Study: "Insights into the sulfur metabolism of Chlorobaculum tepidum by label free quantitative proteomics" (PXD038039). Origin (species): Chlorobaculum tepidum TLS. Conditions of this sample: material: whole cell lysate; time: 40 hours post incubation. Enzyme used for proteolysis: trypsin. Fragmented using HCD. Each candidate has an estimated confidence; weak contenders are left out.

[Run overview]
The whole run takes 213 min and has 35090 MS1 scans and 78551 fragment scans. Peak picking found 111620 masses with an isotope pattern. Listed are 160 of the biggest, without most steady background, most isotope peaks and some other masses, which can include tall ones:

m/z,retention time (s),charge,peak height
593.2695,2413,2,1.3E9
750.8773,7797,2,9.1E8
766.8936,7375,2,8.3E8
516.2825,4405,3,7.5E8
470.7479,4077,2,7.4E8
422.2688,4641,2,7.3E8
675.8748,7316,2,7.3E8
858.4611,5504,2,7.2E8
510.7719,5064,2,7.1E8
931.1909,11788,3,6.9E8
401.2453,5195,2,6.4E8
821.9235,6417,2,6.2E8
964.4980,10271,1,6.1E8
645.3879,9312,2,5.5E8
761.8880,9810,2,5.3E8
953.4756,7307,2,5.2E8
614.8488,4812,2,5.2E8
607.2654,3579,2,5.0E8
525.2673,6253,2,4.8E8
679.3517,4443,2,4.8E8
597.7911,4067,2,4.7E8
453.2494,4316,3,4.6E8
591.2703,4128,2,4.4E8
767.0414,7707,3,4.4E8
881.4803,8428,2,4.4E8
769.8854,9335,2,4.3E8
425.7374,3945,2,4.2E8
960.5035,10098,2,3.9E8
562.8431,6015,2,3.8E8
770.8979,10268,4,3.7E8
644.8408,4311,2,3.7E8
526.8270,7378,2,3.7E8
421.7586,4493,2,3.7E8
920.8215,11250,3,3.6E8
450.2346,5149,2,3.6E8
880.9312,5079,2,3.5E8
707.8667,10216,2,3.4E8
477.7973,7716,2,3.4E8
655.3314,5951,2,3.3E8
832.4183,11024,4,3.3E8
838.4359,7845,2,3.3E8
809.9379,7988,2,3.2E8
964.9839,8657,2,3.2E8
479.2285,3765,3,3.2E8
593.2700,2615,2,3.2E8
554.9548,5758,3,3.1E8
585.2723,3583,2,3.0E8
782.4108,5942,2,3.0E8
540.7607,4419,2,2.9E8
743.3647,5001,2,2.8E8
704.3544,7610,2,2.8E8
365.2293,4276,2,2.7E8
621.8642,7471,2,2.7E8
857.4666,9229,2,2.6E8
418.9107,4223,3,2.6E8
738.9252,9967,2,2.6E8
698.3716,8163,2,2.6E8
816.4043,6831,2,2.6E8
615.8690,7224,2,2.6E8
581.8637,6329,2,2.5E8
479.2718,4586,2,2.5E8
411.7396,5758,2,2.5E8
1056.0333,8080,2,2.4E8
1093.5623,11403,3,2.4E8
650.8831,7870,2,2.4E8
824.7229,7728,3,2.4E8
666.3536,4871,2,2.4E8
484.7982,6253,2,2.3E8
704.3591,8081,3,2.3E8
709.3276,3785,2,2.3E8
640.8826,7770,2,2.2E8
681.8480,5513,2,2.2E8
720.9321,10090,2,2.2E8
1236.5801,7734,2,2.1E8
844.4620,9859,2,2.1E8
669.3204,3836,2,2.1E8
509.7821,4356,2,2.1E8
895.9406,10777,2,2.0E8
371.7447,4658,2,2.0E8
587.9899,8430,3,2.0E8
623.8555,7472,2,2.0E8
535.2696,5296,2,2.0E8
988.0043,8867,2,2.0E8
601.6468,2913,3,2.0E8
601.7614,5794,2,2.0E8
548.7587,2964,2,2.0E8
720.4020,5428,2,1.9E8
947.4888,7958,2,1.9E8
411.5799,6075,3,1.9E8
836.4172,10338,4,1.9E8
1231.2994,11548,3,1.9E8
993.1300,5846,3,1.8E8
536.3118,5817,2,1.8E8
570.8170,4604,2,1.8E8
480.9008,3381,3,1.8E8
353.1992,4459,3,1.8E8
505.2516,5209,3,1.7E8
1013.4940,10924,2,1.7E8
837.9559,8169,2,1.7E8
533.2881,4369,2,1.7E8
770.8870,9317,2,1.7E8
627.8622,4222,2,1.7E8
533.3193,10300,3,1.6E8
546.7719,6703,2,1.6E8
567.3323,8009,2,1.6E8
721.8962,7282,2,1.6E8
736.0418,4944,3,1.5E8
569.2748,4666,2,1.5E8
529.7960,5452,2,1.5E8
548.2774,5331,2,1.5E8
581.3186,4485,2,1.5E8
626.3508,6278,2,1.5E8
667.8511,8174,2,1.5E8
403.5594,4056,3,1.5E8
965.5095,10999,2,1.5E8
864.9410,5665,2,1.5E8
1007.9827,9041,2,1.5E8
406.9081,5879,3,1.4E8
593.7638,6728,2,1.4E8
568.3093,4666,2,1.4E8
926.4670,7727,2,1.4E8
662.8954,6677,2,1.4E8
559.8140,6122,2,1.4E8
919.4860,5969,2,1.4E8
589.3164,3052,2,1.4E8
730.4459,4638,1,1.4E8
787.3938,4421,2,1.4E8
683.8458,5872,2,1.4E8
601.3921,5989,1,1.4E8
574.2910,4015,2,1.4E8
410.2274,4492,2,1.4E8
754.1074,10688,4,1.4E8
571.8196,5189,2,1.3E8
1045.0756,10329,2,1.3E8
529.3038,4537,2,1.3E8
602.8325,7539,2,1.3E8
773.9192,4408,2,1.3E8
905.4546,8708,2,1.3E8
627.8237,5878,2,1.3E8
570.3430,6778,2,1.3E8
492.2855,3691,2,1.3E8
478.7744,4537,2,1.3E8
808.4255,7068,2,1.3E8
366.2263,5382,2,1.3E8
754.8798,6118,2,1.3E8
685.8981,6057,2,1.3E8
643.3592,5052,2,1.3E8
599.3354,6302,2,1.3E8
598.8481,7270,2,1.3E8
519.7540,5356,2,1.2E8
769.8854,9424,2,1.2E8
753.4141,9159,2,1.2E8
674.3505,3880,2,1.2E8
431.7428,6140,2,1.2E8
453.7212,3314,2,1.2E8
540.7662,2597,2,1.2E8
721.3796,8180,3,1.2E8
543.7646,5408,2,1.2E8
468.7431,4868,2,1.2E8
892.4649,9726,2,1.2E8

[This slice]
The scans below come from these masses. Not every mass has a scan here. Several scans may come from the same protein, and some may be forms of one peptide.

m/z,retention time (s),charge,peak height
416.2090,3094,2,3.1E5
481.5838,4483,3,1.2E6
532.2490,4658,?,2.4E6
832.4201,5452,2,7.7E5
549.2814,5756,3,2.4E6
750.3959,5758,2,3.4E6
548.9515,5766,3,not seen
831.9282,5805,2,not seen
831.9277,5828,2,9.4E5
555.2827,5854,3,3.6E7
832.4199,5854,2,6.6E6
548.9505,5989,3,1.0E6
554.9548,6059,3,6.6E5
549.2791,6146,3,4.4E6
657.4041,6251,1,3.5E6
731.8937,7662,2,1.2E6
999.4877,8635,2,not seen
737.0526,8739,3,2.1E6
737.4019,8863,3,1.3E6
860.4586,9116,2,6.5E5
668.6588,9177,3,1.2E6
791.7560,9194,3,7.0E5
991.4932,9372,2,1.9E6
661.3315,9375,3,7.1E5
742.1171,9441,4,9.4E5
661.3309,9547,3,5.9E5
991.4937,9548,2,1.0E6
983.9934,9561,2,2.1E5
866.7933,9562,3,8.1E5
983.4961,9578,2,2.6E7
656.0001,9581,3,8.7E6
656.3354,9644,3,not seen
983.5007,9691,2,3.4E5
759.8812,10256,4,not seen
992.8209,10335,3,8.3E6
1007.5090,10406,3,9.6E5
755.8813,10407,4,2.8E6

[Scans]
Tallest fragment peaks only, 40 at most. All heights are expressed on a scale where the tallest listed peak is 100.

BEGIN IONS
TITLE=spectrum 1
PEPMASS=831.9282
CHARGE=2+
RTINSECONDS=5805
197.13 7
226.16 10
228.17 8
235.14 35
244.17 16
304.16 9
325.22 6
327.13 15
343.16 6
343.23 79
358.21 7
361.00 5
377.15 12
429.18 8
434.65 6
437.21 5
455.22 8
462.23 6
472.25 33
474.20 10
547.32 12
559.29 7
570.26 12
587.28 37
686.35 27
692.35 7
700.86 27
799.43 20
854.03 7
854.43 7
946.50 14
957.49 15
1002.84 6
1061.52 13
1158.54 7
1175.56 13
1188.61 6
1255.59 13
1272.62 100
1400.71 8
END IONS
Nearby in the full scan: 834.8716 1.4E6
Peak identities: [(226.16, "y2-H2O+"), (228.17, "VK internal"), (235.14, "a2+"), (244.17, "y2+"), (325.22, "VKP internal"), (327.13, "PND internal"), (358.21, "y4+"), (377.15, "NDF internal"), (455.22, "y5-NH3+"), (472.25, "y5+"), (474.20, "PNDF internal"), (570.26, "y6-NH3+"), (587.28, "y6+"), (686.35, "y7+"), (692.35, "y13-NH3++"), (700.86, "y13++"), (799.43, "y8+"), (946.50, "y9+"), (1061.52, "y10+"), (1158.54, "y11-NH3+"), (1175.56, "y11+"), (1255.59, "y12-NH3+"), (1272.62, "y12+"), (1400.71, "y13+")]
Match: YVKPNDFLVDNGGPK 99%
Protein: Hemagglutinin-related protein (CT0068, Q8KGA0)

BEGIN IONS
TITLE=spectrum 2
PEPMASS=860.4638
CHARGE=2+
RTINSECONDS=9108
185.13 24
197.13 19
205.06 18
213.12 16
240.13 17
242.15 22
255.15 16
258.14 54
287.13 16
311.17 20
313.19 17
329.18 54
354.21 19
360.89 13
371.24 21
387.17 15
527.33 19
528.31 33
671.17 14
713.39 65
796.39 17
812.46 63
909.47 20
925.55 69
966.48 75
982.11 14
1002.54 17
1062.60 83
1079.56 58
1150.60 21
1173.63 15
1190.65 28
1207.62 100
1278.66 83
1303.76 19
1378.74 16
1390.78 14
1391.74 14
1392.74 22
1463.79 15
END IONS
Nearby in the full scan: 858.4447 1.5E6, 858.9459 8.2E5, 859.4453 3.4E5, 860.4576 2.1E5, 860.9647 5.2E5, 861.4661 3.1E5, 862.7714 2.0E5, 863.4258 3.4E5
Peak identities: [(185.13, "IA internal"), (197.13, "PV internal"), (240.13, "b3-H2O+"), (242.15, "GIA internal"), (258.14, "b3+"), (311.17, "b4-H2O+"), (313.19, "ALAG internal"), (329.18, "b4+"), (354.21, "y3-NH3+"), (371.24, "y3+"), (966.48, "y8+"), (1079.56, "y9+"), (1150.60, "y10+"), (1207.62, "y11+"), (1278.66, "y12+"), (1391.74, "y13+"), (1392.74, "y13+ M+1")]
Match: SGIALAGALGYNFNPVR 99%
Protein: Hemagglutinin-related protein (CT0068, Q8KGA0)

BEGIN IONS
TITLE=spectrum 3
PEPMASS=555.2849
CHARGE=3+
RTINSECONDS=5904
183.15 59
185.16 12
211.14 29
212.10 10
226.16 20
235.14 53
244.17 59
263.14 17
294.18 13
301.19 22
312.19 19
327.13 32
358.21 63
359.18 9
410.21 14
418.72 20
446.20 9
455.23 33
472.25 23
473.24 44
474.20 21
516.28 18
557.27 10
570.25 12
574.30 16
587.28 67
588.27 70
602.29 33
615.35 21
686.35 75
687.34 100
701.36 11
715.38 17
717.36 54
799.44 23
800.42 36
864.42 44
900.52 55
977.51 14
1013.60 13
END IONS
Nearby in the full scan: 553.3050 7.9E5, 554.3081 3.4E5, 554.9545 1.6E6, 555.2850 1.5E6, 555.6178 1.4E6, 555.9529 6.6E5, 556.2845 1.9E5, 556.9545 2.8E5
Relative to scan 1, this peptide measures about 0.99 Da heavier. Shared peaks include that scan's y2+ and y4+. Shifted by that mass, divided by the ion's charge: that scan's y5+ to 473.24, y6+ to 588.27, y7+ to 687.34, y8+ to 800.42, y13++ to 701.36.
Peak identities: [(212.10, "PN internal"), (226.16, "y2-H2O+"), (235.14, "a2+"), (244.17, "y2+"), (263.14, "b2+"), (301.19, "y3+"), (327.13, "PND internal"), (358.21, "y4+"), (359.18, "b6++"), (455.23, "KPND internal"), (473.24, "y5+"), (474.20, "PNDF internal"), (570.25, "y6-H2O+"), (587.28, "PNDFL internal"), (588.27, "y6+"), (686.35, "PNDFLV internal"), (687.34, "y7+"), (701.36, "y13++"), (717.36, "b6+"), (800.42, "y8+"), (864.42, "b7+"), (977.51, "b8+")]
Match: YVKPNDFLVDN(+0.98)GGPK 90% / YVKPNDFLVDNGGPK picked at isotope +1 5%
The extra dalton could be deamidation or an isotope peak.
Protein: Hemagglutinin-related protein (CT0068, Q8KGA0)

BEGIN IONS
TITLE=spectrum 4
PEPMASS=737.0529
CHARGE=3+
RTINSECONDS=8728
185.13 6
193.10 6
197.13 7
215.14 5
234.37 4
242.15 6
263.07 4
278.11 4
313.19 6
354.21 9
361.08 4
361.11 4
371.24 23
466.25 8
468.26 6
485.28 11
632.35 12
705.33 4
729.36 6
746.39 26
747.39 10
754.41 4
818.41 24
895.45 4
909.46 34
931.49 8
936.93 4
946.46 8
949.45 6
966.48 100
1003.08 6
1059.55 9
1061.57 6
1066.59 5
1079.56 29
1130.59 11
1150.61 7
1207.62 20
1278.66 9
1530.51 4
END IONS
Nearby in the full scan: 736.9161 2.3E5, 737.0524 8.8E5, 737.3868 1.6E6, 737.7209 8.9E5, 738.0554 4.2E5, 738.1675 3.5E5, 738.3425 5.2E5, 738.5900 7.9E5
Against scan 2, the neutral mass is about 489.22 Da heavier. Shared peaks include that scan's y3+, y8+, y9+, y10+, y11+ and y12+. Moved by the same mass: that scan's b4+ to 818.41 (b8+ here).
Peak identities: [(185.13, "IA internal"), (197.13, "PV internal"), (242.15, "GIA internal"), (263.07, "M(+15.99)D internal"), (278.11, "YN internal"), (313.19, "ALAG internal"), (354.21, "y3-NH3+"), (371.24, "y3+"), (466.25, "b9++"), (468.26, "y4-NH3+"), (485.28, "y4+"), (632.35, "y5+"), (729.36, "b7-H2O+"), (746.39, "y6+"), (754.41, "b8-CH4SO+"), (818.41, "b8+"), (909.46, "y7+"), (931.49, "b9+"), (949.45, "y8-NH3+"), (966.48, "y8+"), (1059.55, "b11+"), (1066.59, "b12-CH4SO+"), (1079.56, "y9+"), (1130.59, "b12+"), (1150.61, "y10+"), (1207.62, "y11+"), (1278.66, "y12+")]
Match: VKM(+15.99)DSGIALAGALGYNFNPVR 99%
Protein: Hemagglutinin-related protein (CT0068, Q8KGA0)

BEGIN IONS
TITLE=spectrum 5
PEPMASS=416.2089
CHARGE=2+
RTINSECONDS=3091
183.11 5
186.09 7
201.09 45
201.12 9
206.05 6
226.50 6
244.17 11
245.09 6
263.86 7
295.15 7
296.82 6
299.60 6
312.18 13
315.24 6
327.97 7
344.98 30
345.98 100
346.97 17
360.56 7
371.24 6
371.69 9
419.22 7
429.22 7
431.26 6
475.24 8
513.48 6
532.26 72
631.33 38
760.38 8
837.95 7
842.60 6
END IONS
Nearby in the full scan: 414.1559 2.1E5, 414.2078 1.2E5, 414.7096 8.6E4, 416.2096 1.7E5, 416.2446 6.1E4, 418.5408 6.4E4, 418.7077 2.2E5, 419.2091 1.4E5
Peak identities: [(201.09, "b2+"), (295.15, "y2-NH3+"), (312.18, "y2+"), (371.69, "y6-H2O++"), (475.24, "y3+"), (532.26, "y4+"), (631.33, "y5+"), (760.38, "y6+")]
Match: AEVGYHR 99%
Protein: Hemagglutinin-related protein (CT0068, Q8KGA0)

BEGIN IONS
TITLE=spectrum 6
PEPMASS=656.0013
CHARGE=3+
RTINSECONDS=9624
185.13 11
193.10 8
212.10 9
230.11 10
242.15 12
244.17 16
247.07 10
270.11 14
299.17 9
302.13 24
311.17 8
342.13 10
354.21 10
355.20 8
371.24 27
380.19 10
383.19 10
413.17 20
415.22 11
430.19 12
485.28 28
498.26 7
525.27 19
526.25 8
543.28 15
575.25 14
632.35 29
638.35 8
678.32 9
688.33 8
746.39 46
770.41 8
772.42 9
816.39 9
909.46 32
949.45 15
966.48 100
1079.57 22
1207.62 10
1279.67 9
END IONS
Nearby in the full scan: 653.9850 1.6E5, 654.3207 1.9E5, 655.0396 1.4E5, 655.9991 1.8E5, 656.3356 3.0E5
Compared with scan 2, the neutral mass is about 246.07 Da heavier. Shared peaks include that scan's y3+, y8+, y9+ and y11+. Moved by the same mass: scan 2's b4+ to 575.25 (b6+ here).
Peak identities: [(185.13, "IA internal"), (212.10, "NP internal"), (242.15, "GIA internal"), (247.07, "b2+"), (299.17, "GALG internal"), (311.17, "NPV internal"), (354.21, "y3-NH3+"), (371.24, "y3+"), (485.28, "y4+"), (575.25, "b6+"), (632.35, "y5+"), (688.33, "b7+"), (746.39, "y6+"), (816.39, "b9+"), (909.46, "y7+"), (949.45, "y8-NH3+"), (966.48, "y8+"), (1079.57, "y9+"), (1207.62, "y11+")]
Match: MDSGIALAGALGYNFNPVR 99%
Protein: Hemagglutinin-related protein (CT0068, Q8KGA0)

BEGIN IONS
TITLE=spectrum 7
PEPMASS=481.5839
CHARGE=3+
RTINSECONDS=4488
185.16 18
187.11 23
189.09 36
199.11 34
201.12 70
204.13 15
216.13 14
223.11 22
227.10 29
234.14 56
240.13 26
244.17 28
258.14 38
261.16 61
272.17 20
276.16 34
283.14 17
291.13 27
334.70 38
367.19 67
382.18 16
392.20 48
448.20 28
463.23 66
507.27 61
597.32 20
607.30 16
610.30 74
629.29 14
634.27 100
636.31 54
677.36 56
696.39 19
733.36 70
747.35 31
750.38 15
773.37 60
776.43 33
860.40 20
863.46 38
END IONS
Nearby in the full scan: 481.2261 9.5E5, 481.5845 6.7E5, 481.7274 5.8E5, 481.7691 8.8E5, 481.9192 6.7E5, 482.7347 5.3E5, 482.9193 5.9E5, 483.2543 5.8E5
Peak identities: [(199.11, "a2+"), (227.10, "b2+"), (258.14, "y2-H2O+"), (276.16, "y2+"), (448.20, "y4+"), (597.32, "b5+"), (634.27, "y6+"), (696.39, "b6+"), (747.35, "y7+")]
Match: PEKLEVLGEGDEK 99%
Protein: Hemagglutinin-related protein (CT0068, Q8KGA0)

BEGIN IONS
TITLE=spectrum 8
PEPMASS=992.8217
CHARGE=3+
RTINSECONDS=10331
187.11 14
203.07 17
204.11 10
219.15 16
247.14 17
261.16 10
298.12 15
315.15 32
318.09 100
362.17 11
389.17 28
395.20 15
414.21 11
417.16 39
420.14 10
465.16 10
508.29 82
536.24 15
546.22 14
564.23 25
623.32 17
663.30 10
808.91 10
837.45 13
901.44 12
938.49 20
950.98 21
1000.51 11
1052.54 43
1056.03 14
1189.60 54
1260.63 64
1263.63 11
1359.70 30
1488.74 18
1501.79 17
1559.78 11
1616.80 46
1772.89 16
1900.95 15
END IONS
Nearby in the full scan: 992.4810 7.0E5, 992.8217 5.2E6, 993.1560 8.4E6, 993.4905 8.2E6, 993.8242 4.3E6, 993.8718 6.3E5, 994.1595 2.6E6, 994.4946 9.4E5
Peak identities: [(203.07, "b2+"), (219.15, "VF-CO internal"), (247.14, "VF internal"), (315.15, "WQ internal"), (318.09, "b3+"), (362.17, "DVF internal"), (389.17, "a4+"), (395.20, "y3+"), (414.21, "VWQ internal"), (417.16, "b4+"), (508.29, "y4+"), (536.24, "a5+"), (546.22, "b5-H2O+"), (564.23, "b5+"), (623.32, "y5+"), (663.30, "b6+"), (808.91, "y15++"), (837.45, "y7+"), (938.49, "y8+"), (950.98, "y19++"), (1000.51, "y20++"), (1052.54, "y9+"), (1056.03, "y21-NH3++"), (1189.60, "y10+"), (1260.63, "y11+"), (1359.70, "y12+"), (1488.74, "y13+"), (1559.78, "y14+"), (1616.80, "y15+"), (1772.89, "y17+"), (1900.95, "y19+")]
Match: SDDVFVWQVGAGVGAEVAHNTTLDLGYR 99%
Protein: Hemagglutinin-related protein (CT0068, Q8KGA0)

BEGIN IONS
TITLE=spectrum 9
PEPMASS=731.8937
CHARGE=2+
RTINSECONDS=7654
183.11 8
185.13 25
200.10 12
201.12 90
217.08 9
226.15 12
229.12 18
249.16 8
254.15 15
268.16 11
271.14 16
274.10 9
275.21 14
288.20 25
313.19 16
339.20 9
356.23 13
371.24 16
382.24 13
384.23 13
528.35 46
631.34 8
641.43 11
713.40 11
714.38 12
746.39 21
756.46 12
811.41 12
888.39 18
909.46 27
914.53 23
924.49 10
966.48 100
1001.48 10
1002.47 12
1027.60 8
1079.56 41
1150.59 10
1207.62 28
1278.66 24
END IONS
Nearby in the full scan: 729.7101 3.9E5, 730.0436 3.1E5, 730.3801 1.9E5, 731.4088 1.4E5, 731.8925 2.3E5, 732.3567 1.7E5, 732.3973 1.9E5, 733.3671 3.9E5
Against scan 2, this peptide measures about 257.14 Da lighter. Recurring here: scan 2's y3+, y8+, y9+, y10+, y11+ and y12+.
Peak identities: [(185.13, "b2+"), (200.10, "AGA internal"), (313.19, "b4+"), (356.23, "a5+"), (371.24, "y3+"), (384.23, "b5+"), (746.39, "y6+"), (909.46, "y7+"), (966.48, "y8+"), (1079.56, "y9+"), (1150.59, "y10+"), (1207.62, "y11+"), (1278.66, "y12+")]
Match: ALAGALGYNFNPVR 99%
Protein: Hemagglutinin-related protein (CT0068, Q8KGA0)

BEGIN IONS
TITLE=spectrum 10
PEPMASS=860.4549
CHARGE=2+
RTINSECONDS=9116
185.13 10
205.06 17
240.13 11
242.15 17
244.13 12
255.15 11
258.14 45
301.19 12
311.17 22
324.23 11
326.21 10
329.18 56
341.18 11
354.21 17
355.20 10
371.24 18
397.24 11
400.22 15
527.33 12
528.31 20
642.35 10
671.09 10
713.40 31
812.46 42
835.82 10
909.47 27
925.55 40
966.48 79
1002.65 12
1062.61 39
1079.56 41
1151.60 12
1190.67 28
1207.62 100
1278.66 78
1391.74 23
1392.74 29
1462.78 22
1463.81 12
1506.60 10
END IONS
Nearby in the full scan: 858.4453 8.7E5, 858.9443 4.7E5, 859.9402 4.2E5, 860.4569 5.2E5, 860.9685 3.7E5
Same precursor as scan 2 and at about the same time. Shared peaks include that scan's b3+, b4+, y3+, y8+, y9+, y11+, y12+ and y13+.
Peak identities: [(185.13, "IA internal"), (240.13, "b3-H2O+"), (242.15, "GIA internal"), (258.14, "b3+"), (301.19, "a4+"), (311.17, "b4-H2O+"), (329.18, "b4+"), (354.21, "y3-NH3+"), (371.24, "y3+"), (966.48, "y8+"), (1079.56, "y9+"), (1207.62, "y11+"), (1278.66, "y12+"), (1391.74, "y13+"), (1392.74, "y13+ M+1"), (1462.78, "y14+")]
Match: SGIALAGALGYNFNPVR 90%
Protein: Hemagglutinin-related protein (CT0068, Q8KGA0)

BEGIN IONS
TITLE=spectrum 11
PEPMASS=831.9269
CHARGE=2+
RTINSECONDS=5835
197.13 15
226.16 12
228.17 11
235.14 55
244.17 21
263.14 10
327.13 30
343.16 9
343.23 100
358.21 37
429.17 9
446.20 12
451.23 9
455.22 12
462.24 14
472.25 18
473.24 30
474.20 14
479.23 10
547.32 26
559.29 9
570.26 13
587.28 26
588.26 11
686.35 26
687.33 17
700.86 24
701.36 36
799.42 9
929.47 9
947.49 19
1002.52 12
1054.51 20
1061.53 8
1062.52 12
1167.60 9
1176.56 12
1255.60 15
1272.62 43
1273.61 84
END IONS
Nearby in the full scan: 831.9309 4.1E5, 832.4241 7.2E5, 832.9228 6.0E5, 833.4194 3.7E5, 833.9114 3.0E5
Same precursor as scan 1. The peaks in common include that scan's y4+, y5+, y6+, y7+, y8+, y10+, y12+ and y13++.
Peak identities: [(226.16, "y2-H2O+"), (235.14, "a2+"), (244.17, "y2+"), (263.14, "b2+"), (327.13, "PND internal"), (358.21, "y4+"), (455.22, "y5-NH3+"), (472.25, "y5+"), (474.20, "PNDF internal"), (570.26, "y6-NH3+"), (587.28, "y6+"), (686.35, "y7+"), (700.86, "y13++"), (701.36, "y13++ M+1"), (799.42, "y8+"), (929.47, "y9-NH3+"), (1061.53, "y10+"), (1255.60, "y12-NH3+"), (1272.62, "y12+")]
Match: YVKPNDFLVDNGGPK 99%
Protein: Hemagglutinin-related protein (CT0068, Q8KGA0)

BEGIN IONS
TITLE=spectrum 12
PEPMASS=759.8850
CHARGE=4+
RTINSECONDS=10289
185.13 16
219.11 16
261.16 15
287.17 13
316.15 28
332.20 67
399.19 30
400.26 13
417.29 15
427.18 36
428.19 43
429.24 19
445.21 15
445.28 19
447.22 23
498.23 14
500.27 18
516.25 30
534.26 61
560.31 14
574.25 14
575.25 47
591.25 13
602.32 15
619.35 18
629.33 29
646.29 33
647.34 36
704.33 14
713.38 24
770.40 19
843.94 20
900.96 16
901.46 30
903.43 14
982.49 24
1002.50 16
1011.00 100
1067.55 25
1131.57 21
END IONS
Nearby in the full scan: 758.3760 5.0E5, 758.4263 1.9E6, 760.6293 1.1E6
Peak identities: [(591.25, "b6+"), (704.33, "b7+"), (713.38, "y12++"), (770.40, "y13++"), (843.94, "y14++"), (900.96, "y15++"), (901.46, "y15++ M+1"), (903.43, "b10+"), (982.49, "b19++"), (1011.00, "y17++"), (1067.55, "y18++"), (1131.57, "y20++")]
Match: M(+15.99)DSGIALAGALGYNFNPVRLEAEVGYHR 90%
Protein: Hemagglutinin-related protein (CT0068, Q8KGA0)

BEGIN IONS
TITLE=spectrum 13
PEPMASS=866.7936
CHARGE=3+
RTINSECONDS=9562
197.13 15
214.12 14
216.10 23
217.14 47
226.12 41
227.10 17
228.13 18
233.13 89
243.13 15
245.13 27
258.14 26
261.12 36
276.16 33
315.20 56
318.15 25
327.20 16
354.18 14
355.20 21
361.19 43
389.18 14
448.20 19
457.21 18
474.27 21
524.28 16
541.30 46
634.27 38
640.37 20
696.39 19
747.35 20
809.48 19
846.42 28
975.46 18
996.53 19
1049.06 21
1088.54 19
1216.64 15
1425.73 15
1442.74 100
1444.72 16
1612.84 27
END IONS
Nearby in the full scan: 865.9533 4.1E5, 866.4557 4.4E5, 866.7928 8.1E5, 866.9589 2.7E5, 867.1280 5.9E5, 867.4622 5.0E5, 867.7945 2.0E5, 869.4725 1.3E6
Compared with scan 7, this peptide measures about 1155.63 Da heavier. Shared peaks include scan 7's y2+, y4+, y6+ and y7+.
Peak identities: [(216.10, "SGA internal"), (226.12, "b3+"), (227.10, "PE internal"), (228.13, "GAV internal"), (233.13, "PY-CO internal"), (243.13, "LE internal"), (258.14, "y2-H2O+"), (261.12, "PY internal"), (276.16, "y2+"), (318.15, "GPY internal"), (327.20, "VGLG internal"), (355.20, "PEK internal"), (361.19, "a4+"), (389.18, "b4+"), (448.20, "y4+"), (634.27, "y6+"), (696.39, "PEKLEV internal"), (747.35, "y7+"), (846.42, "y8+"), (975.46, "y9+"), (996.53, "y20-H2O++"), (1049.06, "y21++"), (1088.54, "y10+"), (1216.64, "y11+"), (1442.74, "y13+"), (1612.84, "y15+")]
Match: AGPYISGAVGLGLPEKLEVLGEGDEK 99%
Protein: Hemagglutinin-related protein (CT0068, Q8KGA0)

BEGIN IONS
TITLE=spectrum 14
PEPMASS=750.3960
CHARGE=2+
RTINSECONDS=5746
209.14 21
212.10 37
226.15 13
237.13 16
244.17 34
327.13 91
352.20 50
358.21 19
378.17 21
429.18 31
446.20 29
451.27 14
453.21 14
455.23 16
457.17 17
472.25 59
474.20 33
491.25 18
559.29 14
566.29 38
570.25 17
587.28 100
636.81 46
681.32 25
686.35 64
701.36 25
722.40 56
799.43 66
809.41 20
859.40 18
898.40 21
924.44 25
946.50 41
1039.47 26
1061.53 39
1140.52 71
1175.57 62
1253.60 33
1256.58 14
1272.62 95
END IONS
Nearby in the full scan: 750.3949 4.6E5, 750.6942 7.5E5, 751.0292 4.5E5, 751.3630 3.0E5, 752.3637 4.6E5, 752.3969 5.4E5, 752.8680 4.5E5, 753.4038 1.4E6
Compared with scan 11, the neutral mass is about 163.06 Da lighter. Recurring here: scan 11's y2+, y4+, y5+, y6+, y7+, y8+, y10+ and y12+.
Peak identities: [(212.10, "PN internal"), (226.15, "y2-H2O+"), (244.17, "y2+"), (327.13, "PND internal"), (358.21, "y4+"), (455.23, "y5-NH3+"), (472.25, "y5+"), (474.20, "PNDF internal"), (570.25, "y6-NH3+"), (587.28, "y6+"), (636.81, "y12++"), (686.35, "y7+"), (701.36, "b6+"), (799.43, "y8+"), (946.50, "y9+"), (1061.53, "y10+"), (1175.57, "y11+"), (1272.62, "y12+")]
Match: VKPNDFLVDNGGPK 99%
Protein: Hemagglutinin-related protein (CT0068, Q8KGA0)

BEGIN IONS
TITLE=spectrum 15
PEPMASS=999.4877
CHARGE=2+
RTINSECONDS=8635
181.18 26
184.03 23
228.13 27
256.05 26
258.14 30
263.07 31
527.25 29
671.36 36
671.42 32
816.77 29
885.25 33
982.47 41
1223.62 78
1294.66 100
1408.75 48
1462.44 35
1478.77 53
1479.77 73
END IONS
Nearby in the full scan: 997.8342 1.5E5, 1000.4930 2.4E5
Peak identities: [(258.14, "SGI internal"), (263.07, "b2+"), (527.25, "b6-CH4SO+"), (982.47, "y8+"), (1223.62, "y11+"), (1294.66, "y12+"), (1478.77, "y14+"), (1479.77, "y14+ M+1")]
Match: M(+15.99)DSGIALAGALGYNFNP(+15.99)VR 35% / none of these 65%
Protein: Hemagglutinin-related protein (CT0068, Q8KGA0), if the peptide is right

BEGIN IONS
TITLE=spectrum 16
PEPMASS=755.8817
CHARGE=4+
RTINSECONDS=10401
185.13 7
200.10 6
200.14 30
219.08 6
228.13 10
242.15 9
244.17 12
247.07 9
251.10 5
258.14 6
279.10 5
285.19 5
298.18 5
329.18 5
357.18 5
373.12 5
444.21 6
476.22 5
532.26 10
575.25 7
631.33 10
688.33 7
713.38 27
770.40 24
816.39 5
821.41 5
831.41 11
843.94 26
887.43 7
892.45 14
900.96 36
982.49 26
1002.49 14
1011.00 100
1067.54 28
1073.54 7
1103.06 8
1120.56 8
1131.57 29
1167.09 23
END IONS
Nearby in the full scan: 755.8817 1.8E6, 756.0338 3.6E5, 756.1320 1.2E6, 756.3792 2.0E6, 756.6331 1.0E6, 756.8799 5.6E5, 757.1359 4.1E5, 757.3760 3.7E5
Compared with scan 12, the neutral mass is about 16.01 Da lighter. Recurring here: scan 12's y12++, y13++, y14++, y15++, y17++, y18++ and y20++. Shifted by that mass: that scan's b10+ to 887.43.
Peak identities: [(185.13, "IA internal"), (200.10, "AGA internal"), (219.08, "a2+"), (242.15, "GIA internal"), (247.07, "b2+"), (258.14, "SGI internal"), (329.18, "SGIA internal"), (357.18, "AEVG internal"), (373.12, "b4-H2O+"), (532.26, "y4+"), (575.25, "b6+"), (631.33, "y5+"), (688.33, "b7+"), (713.38, "y12++"), (770.40, "y13++"), (816.39, "b9+"), (831.41, "y7+"), (843.94, "y14++"), (887.43, "b10+"), (892.45, "y15-NH3++"), (900.96, "y15++"), (982.49, "y16++"), (1002.49, "y17-NH3++"), (1011.00, "y17++"), (1067.54, "y18++"), (1073.54, "y9+"), (1103.06, "y19++"), (1131.57, "y20++"), (1167.09, "y21++")]
Match: MDSGIALAGALGYNFNPVRLEAEVGYHR 99%
Protein: Hemagglutinin-related protein (CT0068, Q8KGA0)

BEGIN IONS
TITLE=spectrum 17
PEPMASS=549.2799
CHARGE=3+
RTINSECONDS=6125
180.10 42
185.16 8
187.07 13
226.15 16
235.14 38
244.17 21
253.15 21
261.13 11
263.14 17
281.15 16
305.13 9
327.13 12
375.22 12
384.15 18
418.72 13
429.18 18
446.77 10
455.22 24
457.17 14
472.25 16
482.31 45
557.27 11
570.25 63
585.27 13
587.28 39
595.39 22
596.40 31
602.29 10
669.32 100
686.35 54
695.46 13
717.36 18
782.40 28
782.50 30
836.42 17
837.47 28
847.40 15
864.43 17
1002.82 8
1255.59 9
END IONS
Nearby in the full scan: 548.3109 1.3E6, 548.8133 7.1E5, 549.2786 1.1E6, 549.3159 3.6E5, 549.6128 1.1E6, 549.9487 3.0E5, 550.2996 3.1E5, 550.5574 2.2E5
Peak identities: no ion series assigned
Match: unknown

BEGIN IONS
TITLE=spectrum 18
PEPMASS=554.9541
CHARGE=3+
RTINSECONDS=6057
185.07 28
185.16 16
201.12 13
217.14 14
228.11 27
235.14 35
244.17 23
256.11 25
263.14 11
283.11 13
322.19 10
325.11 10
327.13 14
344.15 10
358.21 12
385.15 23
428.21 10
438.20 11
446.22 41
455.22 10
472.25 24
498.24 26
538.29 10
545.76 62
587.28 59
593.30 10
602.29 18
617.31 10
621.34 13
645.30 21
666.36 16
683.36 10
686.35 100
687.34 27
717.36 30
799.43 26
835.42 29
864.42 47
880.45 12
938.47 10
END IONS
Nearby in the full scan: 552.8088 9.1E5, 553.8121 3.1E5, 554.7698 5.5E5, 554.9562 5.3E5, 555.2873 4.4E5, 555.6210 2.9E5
The same neutral mass as scan 11, at another charge, but 4 min later. The peaks in common include that scan's b2+, y2+, y4+, y5+, y6+, y7+ and y8+.
Peak identities: [(228.11, "y5-NH3++"), (235.14, "a2+"), (244.17, "y2+"), (263.14, "b2+"), (327.13, "PND internal"), (358.21, "y4+"), (455.22, "y5-NH3+"), (472.25, "y5+"), (587.28, "y6+"), (686.35, "y7+"), (717.36, "b6+"), (799.43, "y8+"), (864.42, "b7+")]
Match: YVKPNDFLVDNGGPK 99%
Protein: Hemagglutinin-related protein (CT0068, Q8KGA0)

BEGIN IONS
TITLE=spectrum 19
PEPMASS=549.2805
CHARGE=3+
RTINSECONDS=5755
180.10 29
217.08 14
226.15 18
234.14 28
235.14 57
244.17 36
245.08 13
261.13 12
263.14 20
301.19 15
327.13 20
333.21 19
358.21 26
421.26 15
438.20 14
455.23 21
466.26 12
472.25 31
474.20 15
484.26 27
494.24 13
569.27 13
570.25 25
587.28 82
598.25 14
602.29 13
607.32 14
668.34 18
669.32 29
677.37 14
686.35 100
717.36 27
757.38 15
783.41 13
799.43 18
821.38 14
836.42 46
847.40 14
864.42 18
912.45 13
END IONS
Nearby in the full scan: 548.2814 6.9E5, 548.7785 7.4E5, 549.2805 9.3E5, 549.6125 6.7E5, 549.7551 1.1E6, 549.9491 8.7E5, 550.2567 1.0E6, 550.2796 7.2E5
Peak identities: no ion series assigned
Match: none found

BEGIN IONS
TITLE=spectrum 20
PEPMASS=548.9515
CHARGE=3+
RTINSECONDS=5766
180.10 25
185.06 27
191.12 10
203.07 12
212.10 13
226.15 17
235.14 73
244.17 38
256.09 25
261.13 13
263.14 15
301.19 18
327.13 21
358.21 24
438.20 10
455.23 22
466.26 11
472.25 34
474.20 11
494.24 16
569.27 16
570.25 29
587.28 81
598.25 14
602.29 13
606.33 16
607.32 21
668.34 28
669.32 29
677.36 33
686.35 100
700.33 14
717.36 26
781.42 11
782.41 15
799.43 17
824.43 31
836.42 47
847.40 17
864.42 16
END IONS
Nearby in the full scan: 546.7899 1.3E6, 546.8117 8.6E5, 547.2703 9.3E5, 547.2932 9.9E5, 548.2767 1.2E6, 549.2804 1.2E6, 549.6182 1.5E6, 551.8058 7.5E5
Peak identities: no ion series assigned
Match: unidentified

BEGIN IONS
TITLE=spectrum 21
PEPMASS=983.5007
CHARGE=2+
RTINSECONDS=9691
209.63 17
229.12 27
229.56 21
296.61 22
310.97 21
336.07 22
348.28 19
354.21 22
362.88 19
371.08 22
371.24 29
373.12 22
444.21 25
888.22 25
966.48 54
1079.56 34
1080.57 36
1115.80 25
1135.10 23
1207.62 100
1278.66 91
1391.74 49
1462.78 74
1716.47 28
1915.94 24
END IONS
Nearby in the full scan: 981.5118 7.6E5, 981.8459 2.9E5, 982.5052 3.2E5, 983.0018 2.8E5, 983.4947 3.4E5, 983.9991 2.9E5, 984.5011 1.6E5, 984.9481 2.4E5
The same neutral mass as scan 6, at another charge. Recurring here: that scan's y3+, y8+, y9+ and y11+.
Peak identities: [(354.21, "y3-NH3+"), (371.24, "y3+"), (373.12, "b4-H2O+"), (966.48, "y8+"), (1079.56, "y9+"), (1080.57, "y9+ M+1"), (1207.62, "y11+"), (1278.66, "y12+"), (1391.74, "y13+"), (1462.78, "y14+")]
Match: MDSGIALAGALGYNFNPVR 90%
Protein: Hemagglutinin-related protein (CT0068, Q8KGA0)

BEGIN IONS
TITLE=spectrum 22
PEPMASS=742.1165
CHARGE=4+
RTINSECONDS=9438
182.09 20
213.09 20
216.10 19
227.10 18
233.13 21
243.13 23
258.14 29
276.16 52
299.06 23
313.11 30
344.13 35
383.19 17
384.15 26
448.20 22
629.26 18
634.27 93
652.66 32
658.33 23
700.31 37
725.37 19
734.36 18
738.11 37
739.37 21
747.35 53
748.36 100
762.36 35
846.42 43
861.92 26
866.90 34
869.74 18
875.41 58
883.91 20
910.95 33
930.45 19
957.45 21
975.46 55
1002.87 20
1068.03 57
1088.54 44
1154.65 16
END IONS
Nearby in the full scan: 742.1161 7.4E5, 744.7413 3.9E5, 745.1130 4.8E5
Peak identities: [(216.10, "b2+"), (243.13, "LE internal"), (258.14, "y2-H2O+"), (276.16, "y2+"), (313.11, "b3-NH3+"), (384.15, "b4-NH3+"), (448.20, "y4+"), (634.27, "y6+"), (700.31, "b7-H2O+"), (747.35, "y7+"), (846.42, "y8+"), (910.95, "y17++"), (930.45, "b19-H2O++"), (957.45, "b10-H2O+"), (1068.03, "y21++"), (1088.54, "y10+")]
Match: QSNAGPYISGAVGLGLPEKLEVLGEGDEK, carrying a calcium ion in place of two protons (+37.947 Da) at an undetermined site 40% / none of these 60%
Protein: Hemagglutinin-related protein (CT0068, Q8KGA0), if the peptide is right

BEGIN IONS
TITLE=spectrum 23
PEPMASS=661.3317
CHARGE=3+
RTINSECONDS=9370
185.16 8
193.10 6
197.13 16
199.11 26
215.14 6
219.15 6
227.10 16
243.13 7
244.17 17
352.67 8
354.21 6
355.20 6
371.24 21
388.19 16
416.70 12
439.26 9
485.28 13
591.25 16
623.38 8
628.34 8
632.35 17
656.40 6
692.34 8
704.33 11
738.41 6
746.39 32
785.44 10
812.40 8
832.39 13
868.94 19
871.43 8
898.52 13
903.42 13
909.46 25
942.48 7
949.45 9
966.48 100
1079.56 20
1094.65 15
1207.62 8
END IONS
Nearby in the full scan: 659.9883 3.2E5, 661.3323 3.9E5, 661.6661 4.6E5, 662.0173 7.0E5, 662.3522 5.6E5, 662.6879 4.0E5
Compared with scan 21, this peptide measures about 15.99 Da heavier. The peaks in common include that scan's y3+, y8+, y9+ and y11+.
Peak identities: [(197.13, "PV internal"), (354.21, "y3-NH3+"), (371.24, "y3+"), (485.28, "y4+"), (591.25, "b6+"), (632.35, "y5+"), (704.33, "b7+"), (746.39, "y6+"), (832.39, "b9+"), (903.42, "b10+"), (909.46, "y7+"), (949.45, "y8-NH3+"), (966.48, "y8+"), (1079.56, "y9+"), (1207.62, "y11+")]
Match: M(+15.99)DSGIALAGALGYNFNPVR 99%
Protein: Hemagglutinin-related protein (CT0068, Q8KGA0)

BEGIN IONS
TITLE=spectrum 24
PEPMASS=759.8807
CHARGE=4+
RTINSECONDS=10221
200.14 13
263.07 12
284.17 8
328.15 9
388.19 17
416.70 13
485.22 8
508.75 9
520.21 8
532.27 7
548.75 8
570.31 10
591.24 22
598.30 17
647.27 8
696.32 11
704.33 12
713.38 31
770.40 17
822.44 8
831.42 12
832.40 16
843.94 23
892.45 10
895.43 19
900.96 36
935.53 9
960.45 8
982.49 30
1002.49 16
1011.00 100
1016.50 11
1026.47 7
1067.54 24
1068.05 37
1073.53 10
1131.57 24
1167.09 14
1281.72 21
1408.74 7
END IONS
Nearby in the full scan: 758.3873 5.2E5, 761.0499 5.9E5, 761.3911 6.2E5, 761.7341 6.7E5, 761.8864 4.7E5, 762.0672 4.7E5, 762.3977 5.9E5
Same precursor as scan 12. Recurring here: scan 12's b19++, y12++, y13++, y14++, y15++, y17++, y18++ and y20++.
Peak identities: [(263.07, "b2+"), (520.21, "b5+"), (532.27, "y4+"), (591.24, "b6+"), (704.33, "b7+"), (713.38, "y12++"), (770.40, "y13++"), (831.42, "y7+"), (832.40, "b9+"), (843.94, "y14++"), (892.45, "y15-NH3++"), (900.96, "y15++"), (960.45, "y8+"), (982.49, "b19++"), (1002.49, "y17-NH3++"), (1011.00, "y17++"), (1016.50, "b11+"), (1067.54, "y18++"), (1068.05, "y18++ M+1"), (1073.53, "b12+"), (1131.57, "y20++"), (1167.09, "y21++"), (1408.74, "y12-NH3+")]
Match: M(+15.99)DSGIALAGALGYNFNPVRLEAEVGYHR 99%
Protein: Hemagglutinin-related protein (CT0068, Q8KGA0)

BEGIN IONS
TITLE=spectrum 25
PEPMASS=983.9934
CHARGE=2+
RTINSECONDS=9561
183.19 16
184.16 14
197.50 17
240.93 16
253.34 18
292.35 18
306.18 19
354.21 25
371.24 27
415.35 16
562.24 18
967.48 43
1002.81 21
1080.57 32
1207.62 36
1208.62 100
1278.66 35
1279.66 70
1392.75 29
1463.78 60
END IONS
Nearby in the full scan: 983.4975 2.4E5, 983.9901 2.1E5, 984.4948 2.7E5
Peak identities: [(354.21, "y3-NH3+"), (371.24, "y3+"), (967.48, "y8+"), (1080.57, "y9+"), (1208.62, "y11+"), (1279.66, "y12+"), (1392.75, "y13+"), (1463.78, "y14+")]
Match: MDSGIALAGALGYNFN(+0.98)PVR 45% / MDSGIALAGALGYN(+0.98)FNPVR 40% / none of these 15%
Positional isomers that this scan does not fully resolve.
Protein: Hemagglutinin-related protein (CT0068, Q8KGA0)

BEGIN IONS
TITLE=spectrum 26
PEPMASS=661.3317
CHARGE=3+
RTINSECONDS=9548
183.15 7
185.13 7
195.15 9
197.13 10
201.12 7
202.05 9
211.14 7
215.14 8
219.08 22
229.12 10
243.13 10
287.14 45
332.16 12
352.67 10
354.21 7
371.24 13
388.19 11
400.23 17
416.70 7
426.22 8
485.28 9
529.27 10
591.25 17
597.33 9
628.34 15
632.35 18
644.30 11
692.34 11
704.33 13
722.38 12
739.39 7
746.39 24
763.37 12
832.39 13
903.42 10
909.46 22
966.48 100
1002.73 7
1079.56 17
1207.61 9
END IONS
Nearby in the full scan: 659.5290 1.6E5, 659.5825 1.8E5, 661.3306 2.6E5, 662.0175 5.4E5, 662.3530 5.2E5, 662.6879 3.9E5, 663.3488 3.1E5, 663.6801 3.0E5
The same precursor as scan 23, but 3 min later. Shared peaks include that scan's y3+, y4+, y5+, y6+, y7+, y8+, y9+ and y11+.
Peak identities: [(185.13, "IA internal"), (197.13, "PV internal"), (354.21, "y3-NH3+"), (371.24, "y3+"), (485.28, "y4+"), (591.25, "b6+"), (632.35, "y5+"), (704.33, "b7+"), (746.39, "y6+"), (832.39, "b9+"), (903.42, "b10+"), (909.46, "y7+"), (966.48, "y8+"), (1079.56, "y9+"), (1207.61, "y11+")]
Match: M(+15.99)DSGIALAGALGYNFNPVR 99%
Protein: Hemagglutinin-related protein (CT0068, Q8KGA0)

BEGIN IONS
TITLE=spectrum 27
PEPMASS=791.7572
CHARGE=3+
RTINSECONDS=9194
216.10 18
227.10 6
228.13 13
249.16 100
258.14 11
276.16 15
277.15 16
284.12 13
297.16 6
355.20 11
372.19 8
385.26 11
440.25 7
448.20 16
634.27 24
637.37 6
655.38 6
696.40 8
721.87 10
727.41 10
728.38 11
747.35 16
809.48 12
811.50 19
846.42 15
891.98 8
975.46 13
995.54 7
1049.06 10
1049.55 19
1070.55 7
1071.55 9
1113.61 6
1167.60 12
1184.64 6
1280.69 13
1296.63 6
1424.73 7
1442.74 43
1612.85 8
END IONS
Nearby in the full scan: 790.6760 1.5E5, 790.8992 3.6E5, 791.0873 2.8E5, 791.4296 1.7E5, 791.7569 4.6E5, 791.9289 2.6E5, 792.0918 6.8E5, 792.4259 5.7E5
Compared with scan 13, the neutral mass is about 225.11 Da lighter. Shared peaks include that scan's y4+, y6+, y7+, y8+, y9+, y13+, y15+ and y21++.
Peak identities: [(216.10, "SGA internal"), (227.10, "PE internal"), (228.13, "GAV internal"), (249.16, "a2+"), (258.14, "y2-H2O+"), (276.16, "y2+"), (277.15, "b2+"), (355.20, "PEK internal"), (448.20, "y4+"), (634.27, "y6+"), (721.87, "y13++"), (747.35, "y7+"), (846.42, "y8+"), (891.98, "y17++"), (975.46, "y9+"), (1049.06, "y21++"), (1049.55, "b21++"), (1424.73, "y13-H2O+"), (1442.74, "y13+"), (1612.85, "y15+")]
Match: YISGAVGLGLPEKLEVLGEGDEK 90%
Protein: Hemagglutinin-related protein (CT0068, Q8KGA0)

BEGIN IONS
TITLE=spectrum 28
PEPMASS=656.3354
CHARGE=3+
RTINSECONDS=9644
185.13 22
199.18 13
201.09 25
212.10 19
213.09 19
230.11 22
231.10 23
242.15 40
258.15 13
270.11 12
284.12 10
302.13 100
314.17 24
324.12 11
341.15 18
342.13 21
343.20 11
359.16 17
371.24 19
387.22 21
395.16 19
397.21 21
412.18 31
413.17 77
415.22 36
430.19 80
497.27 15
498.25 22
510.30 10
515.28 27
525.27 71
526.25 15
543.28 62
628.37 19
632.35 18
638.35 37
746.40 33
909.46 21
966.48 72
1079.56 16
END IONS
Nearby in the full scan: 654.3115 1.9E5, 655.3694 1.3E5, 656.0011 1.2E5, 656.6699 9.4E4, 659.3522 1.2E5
Peak identities: [(371.24, "y3+"), (632.35, "y5+"), (746.40, "y6+"), (909.46, "y7+"), (966.48, "y8+"), (1079.56, "y9+")]
Match: MDSGIALAGALGYNFNPVR picked at isotope +1 90%
Protein: Hemagglutinin-related protein (CT0068, Q8KGA0)

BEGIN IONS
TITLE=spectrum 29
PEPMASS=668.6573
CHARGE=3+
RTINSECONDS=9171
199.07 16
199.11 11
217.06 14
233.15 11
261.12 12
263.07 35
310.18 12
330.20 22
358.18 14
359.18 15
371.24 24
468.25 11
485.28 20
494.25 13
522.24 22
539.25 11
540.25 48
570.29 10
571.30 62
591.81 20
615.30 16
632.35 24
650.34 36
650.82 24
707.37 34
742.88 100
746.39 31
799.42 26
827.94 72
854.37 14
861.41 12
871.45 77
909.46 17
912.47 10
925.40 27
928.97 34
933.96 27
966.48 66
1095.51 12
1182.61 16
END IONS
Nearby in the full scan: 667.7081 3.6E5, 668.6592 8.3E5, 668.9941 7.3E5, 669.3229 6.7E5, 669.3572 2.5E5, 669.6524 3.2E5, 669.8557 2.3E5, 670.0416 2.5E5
Peak identities: no ion series assigned
Match: unassigned

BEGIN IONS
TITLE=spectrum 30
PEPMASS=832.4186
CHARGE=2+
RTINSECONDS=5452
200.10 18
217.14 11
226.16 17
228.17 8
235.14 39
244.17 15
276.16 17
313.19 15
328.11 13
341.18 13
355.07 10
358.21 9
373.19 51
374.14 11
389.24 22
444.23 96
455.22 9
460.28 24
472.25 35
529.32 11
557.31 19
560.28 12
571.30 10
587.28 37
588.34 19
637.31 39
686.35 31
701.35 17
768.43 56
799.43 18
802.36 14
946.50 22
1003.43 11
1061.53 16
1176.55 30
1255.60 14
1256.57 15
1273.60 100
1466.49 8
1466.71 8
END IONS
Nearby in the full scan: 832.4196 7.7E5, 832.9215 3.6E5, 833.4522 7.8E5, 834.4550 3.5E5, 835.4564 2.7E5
The same neutral mass as scan 3, at another charge, but 8 min earlier. A modification may sit on another residue here, which would move the fragments between the two sites. Shared peaks include that scan's y2+, y4+ and y13++.
Peak identities: [(226.16, "y2-H2O+"), (228.17, "VK internal"), (235.14, "a2+"), (244.17, "y2+"), (328.11, "PN(+0.98)D internal"), (341.18, "y4-NH3+"), (358.21, "y4+"), (455.22, "y5-NH3+"), (472.25, "y5+"), (587.28, "y6+"), (637.31, "y12++"), (686.35, "y7+"), (701.35, "y13++"), (799.43, "y8+"), (946.50, "y9+"), (1061.53, "y10+"), (1176.55, "y11+"), (1255.60, "y12-H2O+"), (1256.57, "y12-NH3+"), (1273.60, "y12+")]
Match: YVKPN(+0.98)DFLVDNGGPK 99%
Protein: Hemagglutinin-related protein (CT0068, Q8KGA0)

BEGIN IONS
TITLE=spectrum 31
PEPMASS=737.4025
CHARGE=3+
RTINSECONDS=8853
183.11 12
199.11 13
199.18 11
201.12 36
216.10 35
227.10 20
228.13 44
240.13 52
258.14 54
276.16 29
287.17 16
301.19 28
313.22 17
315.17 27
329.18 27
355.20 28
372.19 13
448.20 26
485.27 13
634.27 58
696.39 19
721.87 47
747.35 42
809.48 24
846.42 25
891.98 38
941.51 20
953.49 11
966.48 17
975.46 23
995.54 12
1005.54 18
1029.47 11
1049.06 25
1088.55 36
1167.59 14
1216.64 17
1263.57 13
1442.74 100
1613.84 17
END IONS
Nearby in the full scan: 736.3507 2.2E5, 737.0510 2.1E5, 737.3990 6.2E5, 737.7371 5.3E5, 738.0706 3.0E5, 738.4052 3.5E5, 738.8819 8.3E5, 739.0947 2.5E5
Compared with scan 27, the neutral mass is about 163.06 Da lighter. Shared peaks include scan 27's y6+, y7+, y8+, y9+, y13+, y13++, y17++ and y21++.
Peak identities: [(183.11, "b2-H2O+"), (199.11, "PE-CO internal"), (201.12, "b2+"), (216.10, "SGA internal"), (227.10, "PE internal"), (228.13, "GAV internal"), (240.13, "b3-H2O+"), (258.14, "b3+"), (276.16, "y2+"), (301.19, "a4+"), (315.17, "SGAV internal"), (329.18, "b4+"), (355.20, "PEK internal"), (448.20, "y4+"), (485.27, "b6+"), (634.27, "y6+"), (696.39, "PEKLEV internal"), (721.87, "y13++"), (747.35, "y7+"), (846.42, "y8+"), (891.98, "y17++"), (941.51, "y18++"), (975.46, "y9+"), (1005.54, "y20++"), (1049.06, "y21++"), (1088.55, "y10+"), (1216.64, "y11+"), (1442.74, "y13+")]
Match: ISGAVGLGLPEKLEVLGEGDEK 99%
Protein: Hemagglutinin-related protein (CT0068, Q8KGA0)

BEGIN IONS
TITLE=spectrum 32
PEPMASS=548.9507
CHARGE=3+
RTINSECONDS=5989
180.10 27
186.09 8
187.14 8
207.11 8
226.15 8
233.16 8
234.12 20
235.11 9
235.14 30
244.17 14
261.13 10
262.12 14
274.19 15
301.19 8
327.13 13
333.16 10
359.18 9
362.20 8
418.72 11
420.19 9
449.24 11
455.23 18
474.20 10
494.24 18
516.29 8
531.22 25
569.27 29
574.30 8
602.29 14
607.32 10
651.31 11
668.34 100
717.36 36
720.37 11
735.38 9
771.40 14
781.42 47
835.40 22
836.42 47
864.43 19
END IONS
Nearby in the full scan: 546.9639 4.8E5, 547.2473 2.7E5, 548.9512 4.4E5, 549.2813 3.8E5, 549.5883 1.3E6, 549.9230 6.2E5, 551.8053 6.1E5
Peak identities: [(226.15, "y2-H2O+"), (235.14, "a2+"), (244.17, "y2+"), (301.19, "y3+"), (327.13, "PND internal"), (359.18, "b6++"), (455.23, "y5-NH3+"), (474.20, "PNDF internal"), (569.27, "y6+"), (651.31, "y7-NH3+"), (668.34, "y7+"), (717.36, "b6+"), (781.42, "y8+"), (864.43, "b7+")]
Match: YVKPNDFLVD(-18.01)NGGPK 40% / none of these 60%
Protein: Hemagglutinin-related protein (CT0068, Q8KGA0), if the peptide is right

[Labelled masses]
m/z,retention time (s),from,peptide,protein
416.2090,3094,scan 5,AEVGYHR,Hemagglutinin-related protein (Q8KGA0)
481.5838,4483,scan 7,PEKLEVLGEGDEK,Hemagglutinin-related protein (Q8KGA0)
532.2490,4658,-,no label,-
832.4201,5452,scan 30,YVKPN(+0.98)DFLVDNGGPK,Hemagglutinin-related protein (Q8KGA0)
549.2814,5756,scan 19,no label,-
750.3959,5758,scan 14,VKPNDFLVDNGGPK,Hemagglutinin-related protein (Q8KGA0)
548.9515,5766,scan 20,no label,-
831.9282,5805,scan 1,YVKPNDFLVDNGGPK,Hemagglutinin-related protein (Q8KGA0)
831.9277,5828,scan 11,YVKPNDFLVDNGGPK,Hemagglutinin-related protein (Q8KGA0)
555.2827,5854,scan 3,YVKPNDFLVDN(+0.98)GGPK,Hemagglutinin-related protein (Q8KGA0)
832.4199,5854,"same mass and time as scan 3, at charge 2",YVKPNDFLVDN(+0.98)GGPK,Hemagglutinin-related protein (Q8KGA0)
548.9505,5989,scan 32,YVKPNDFLVD(-18.01)NGGPK (only a guess),"Hemagglutinin-related protein (Q8KGA0), if the peptide is right"
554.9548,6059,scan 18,YVKPNDFLVDNGGPK,Hemagglutinin-related protein (Q8KGA0)
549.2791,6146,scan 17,no label,-
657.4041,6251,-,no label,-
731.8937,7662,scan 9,ALAGALGYNFNPVR,Hemagglutinin-related protein (Q8KGA0)
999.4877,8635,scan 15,M(+15.99)DSGIALAGALGYNFNP(+15.99)VR (only a guess),"Hemagglutinin-related protein (Q8KGA0), if the peptide is right"
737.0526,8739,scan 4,VKM(+15.99)DSGIALAGALGYNFNPVR,Hemagglutinin-related protein (Q8KGA0)
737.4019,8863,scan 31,ISGAVGLGLPEKLEVLGEGDEK,Hemagglutinin-related protein (Q8KGA0)
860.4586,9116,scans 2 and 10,SGIALAGALGYNFNPVR,Hemagglutinin-related protein (Q8KGA0)
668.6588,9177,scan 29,no label,-
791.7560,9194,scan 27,YISGAVGLGLPEKLEVLGEGDEK,Hemagglutinin-related protein (Q8KGA0)
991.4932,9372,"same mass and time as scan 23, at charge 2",M(+15.99)DSGIALAGALGYNFNPVR,Hemagglutinin-related protein (Q8KGA0)
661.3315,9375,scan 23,M(+15.99)DSGIALAGALGYNFNPVR,Hemagglutinin-related protein (Q8KGA0)
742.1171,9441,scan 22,QSNAGPYISGAVGLGLPEKLEVLGEGDEK with a calcium ion in place of two protons (+37.947 Da) (unlocalised) (only a guess),"Hemagglutinin-related protein (Q8KGA0), if the peptide is right"
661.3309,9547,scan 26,M(+15.99)DSGIALAGALGYNFNPVR,Hemagglutinin-related protein (Q8KGA0)
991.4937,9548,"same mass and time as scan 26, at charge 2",M(+15.99)DSGIALAGALGYNFNPVR,Hemagglutinin-related protein (Q8KGA0)
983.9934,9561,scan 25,MDSGIALAGALGYNFN(+0.98)PVR (site uncertain),Hemagglutinin-related protein (Q8KGA0)
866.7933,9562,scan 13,AGPYISGAVGLGLPEKLEVLGEGDEK,Hemagglutinin-related protein (Q8KGA0)
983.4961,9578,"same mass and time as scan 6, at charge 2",MDSGIALAGALGYNFNPVR,Hemagglutinin-related protein (Q8KGA0)
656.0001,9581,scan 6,MDSGIALAGALGYNFNPVR,Hemagglutinin-related protein (Q8KGA0)
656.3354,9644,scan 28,MDSGIALAGALGYNFNPVR picked at isotope +1,Hemagglutinin-related protein (Q8KGA0)
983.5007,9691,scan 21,MDSGIALAGALGYNFNPVR,Hemagglutinin-related protein (Q8KGA0)
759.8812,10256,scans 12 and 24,M(+15.99)DSGIALAGALGYNFNPVRLEAEVGYHR,Hemagglutinin-related protein (Q8KGA0)
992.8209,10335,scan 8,SDDVFVWQVGAGVGAEVAHNTTLDLGYR,Hemagglutinin-related protein (Q8KGA0)
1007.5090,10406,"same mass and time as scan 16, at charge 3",MDSGIALAGALGYNFNPVRLEAEVGYHR,Hemagglutinin-related protein (Q8KGA0)
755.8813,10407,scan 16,MDSGIALAGALGYNFNPVRLEAEVGYHR,Hemagglutinin-related protein (Q8KGA0)

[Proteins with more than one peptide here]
- Scans 1, 2, 3, 4, 5, 6, 7, 8, 9, 10, 11, 12, 13, 14, 16, 18, 21, 23, 24, 25, 26, 27, 28, 30 and 31: 13 peptides of Hemagglutinin-related protein (CT0068, Q8KGA0). These scans cover residues 43-98 and 151-193 of its 209 residues. Scans 15, 22 and 32 may belong here too.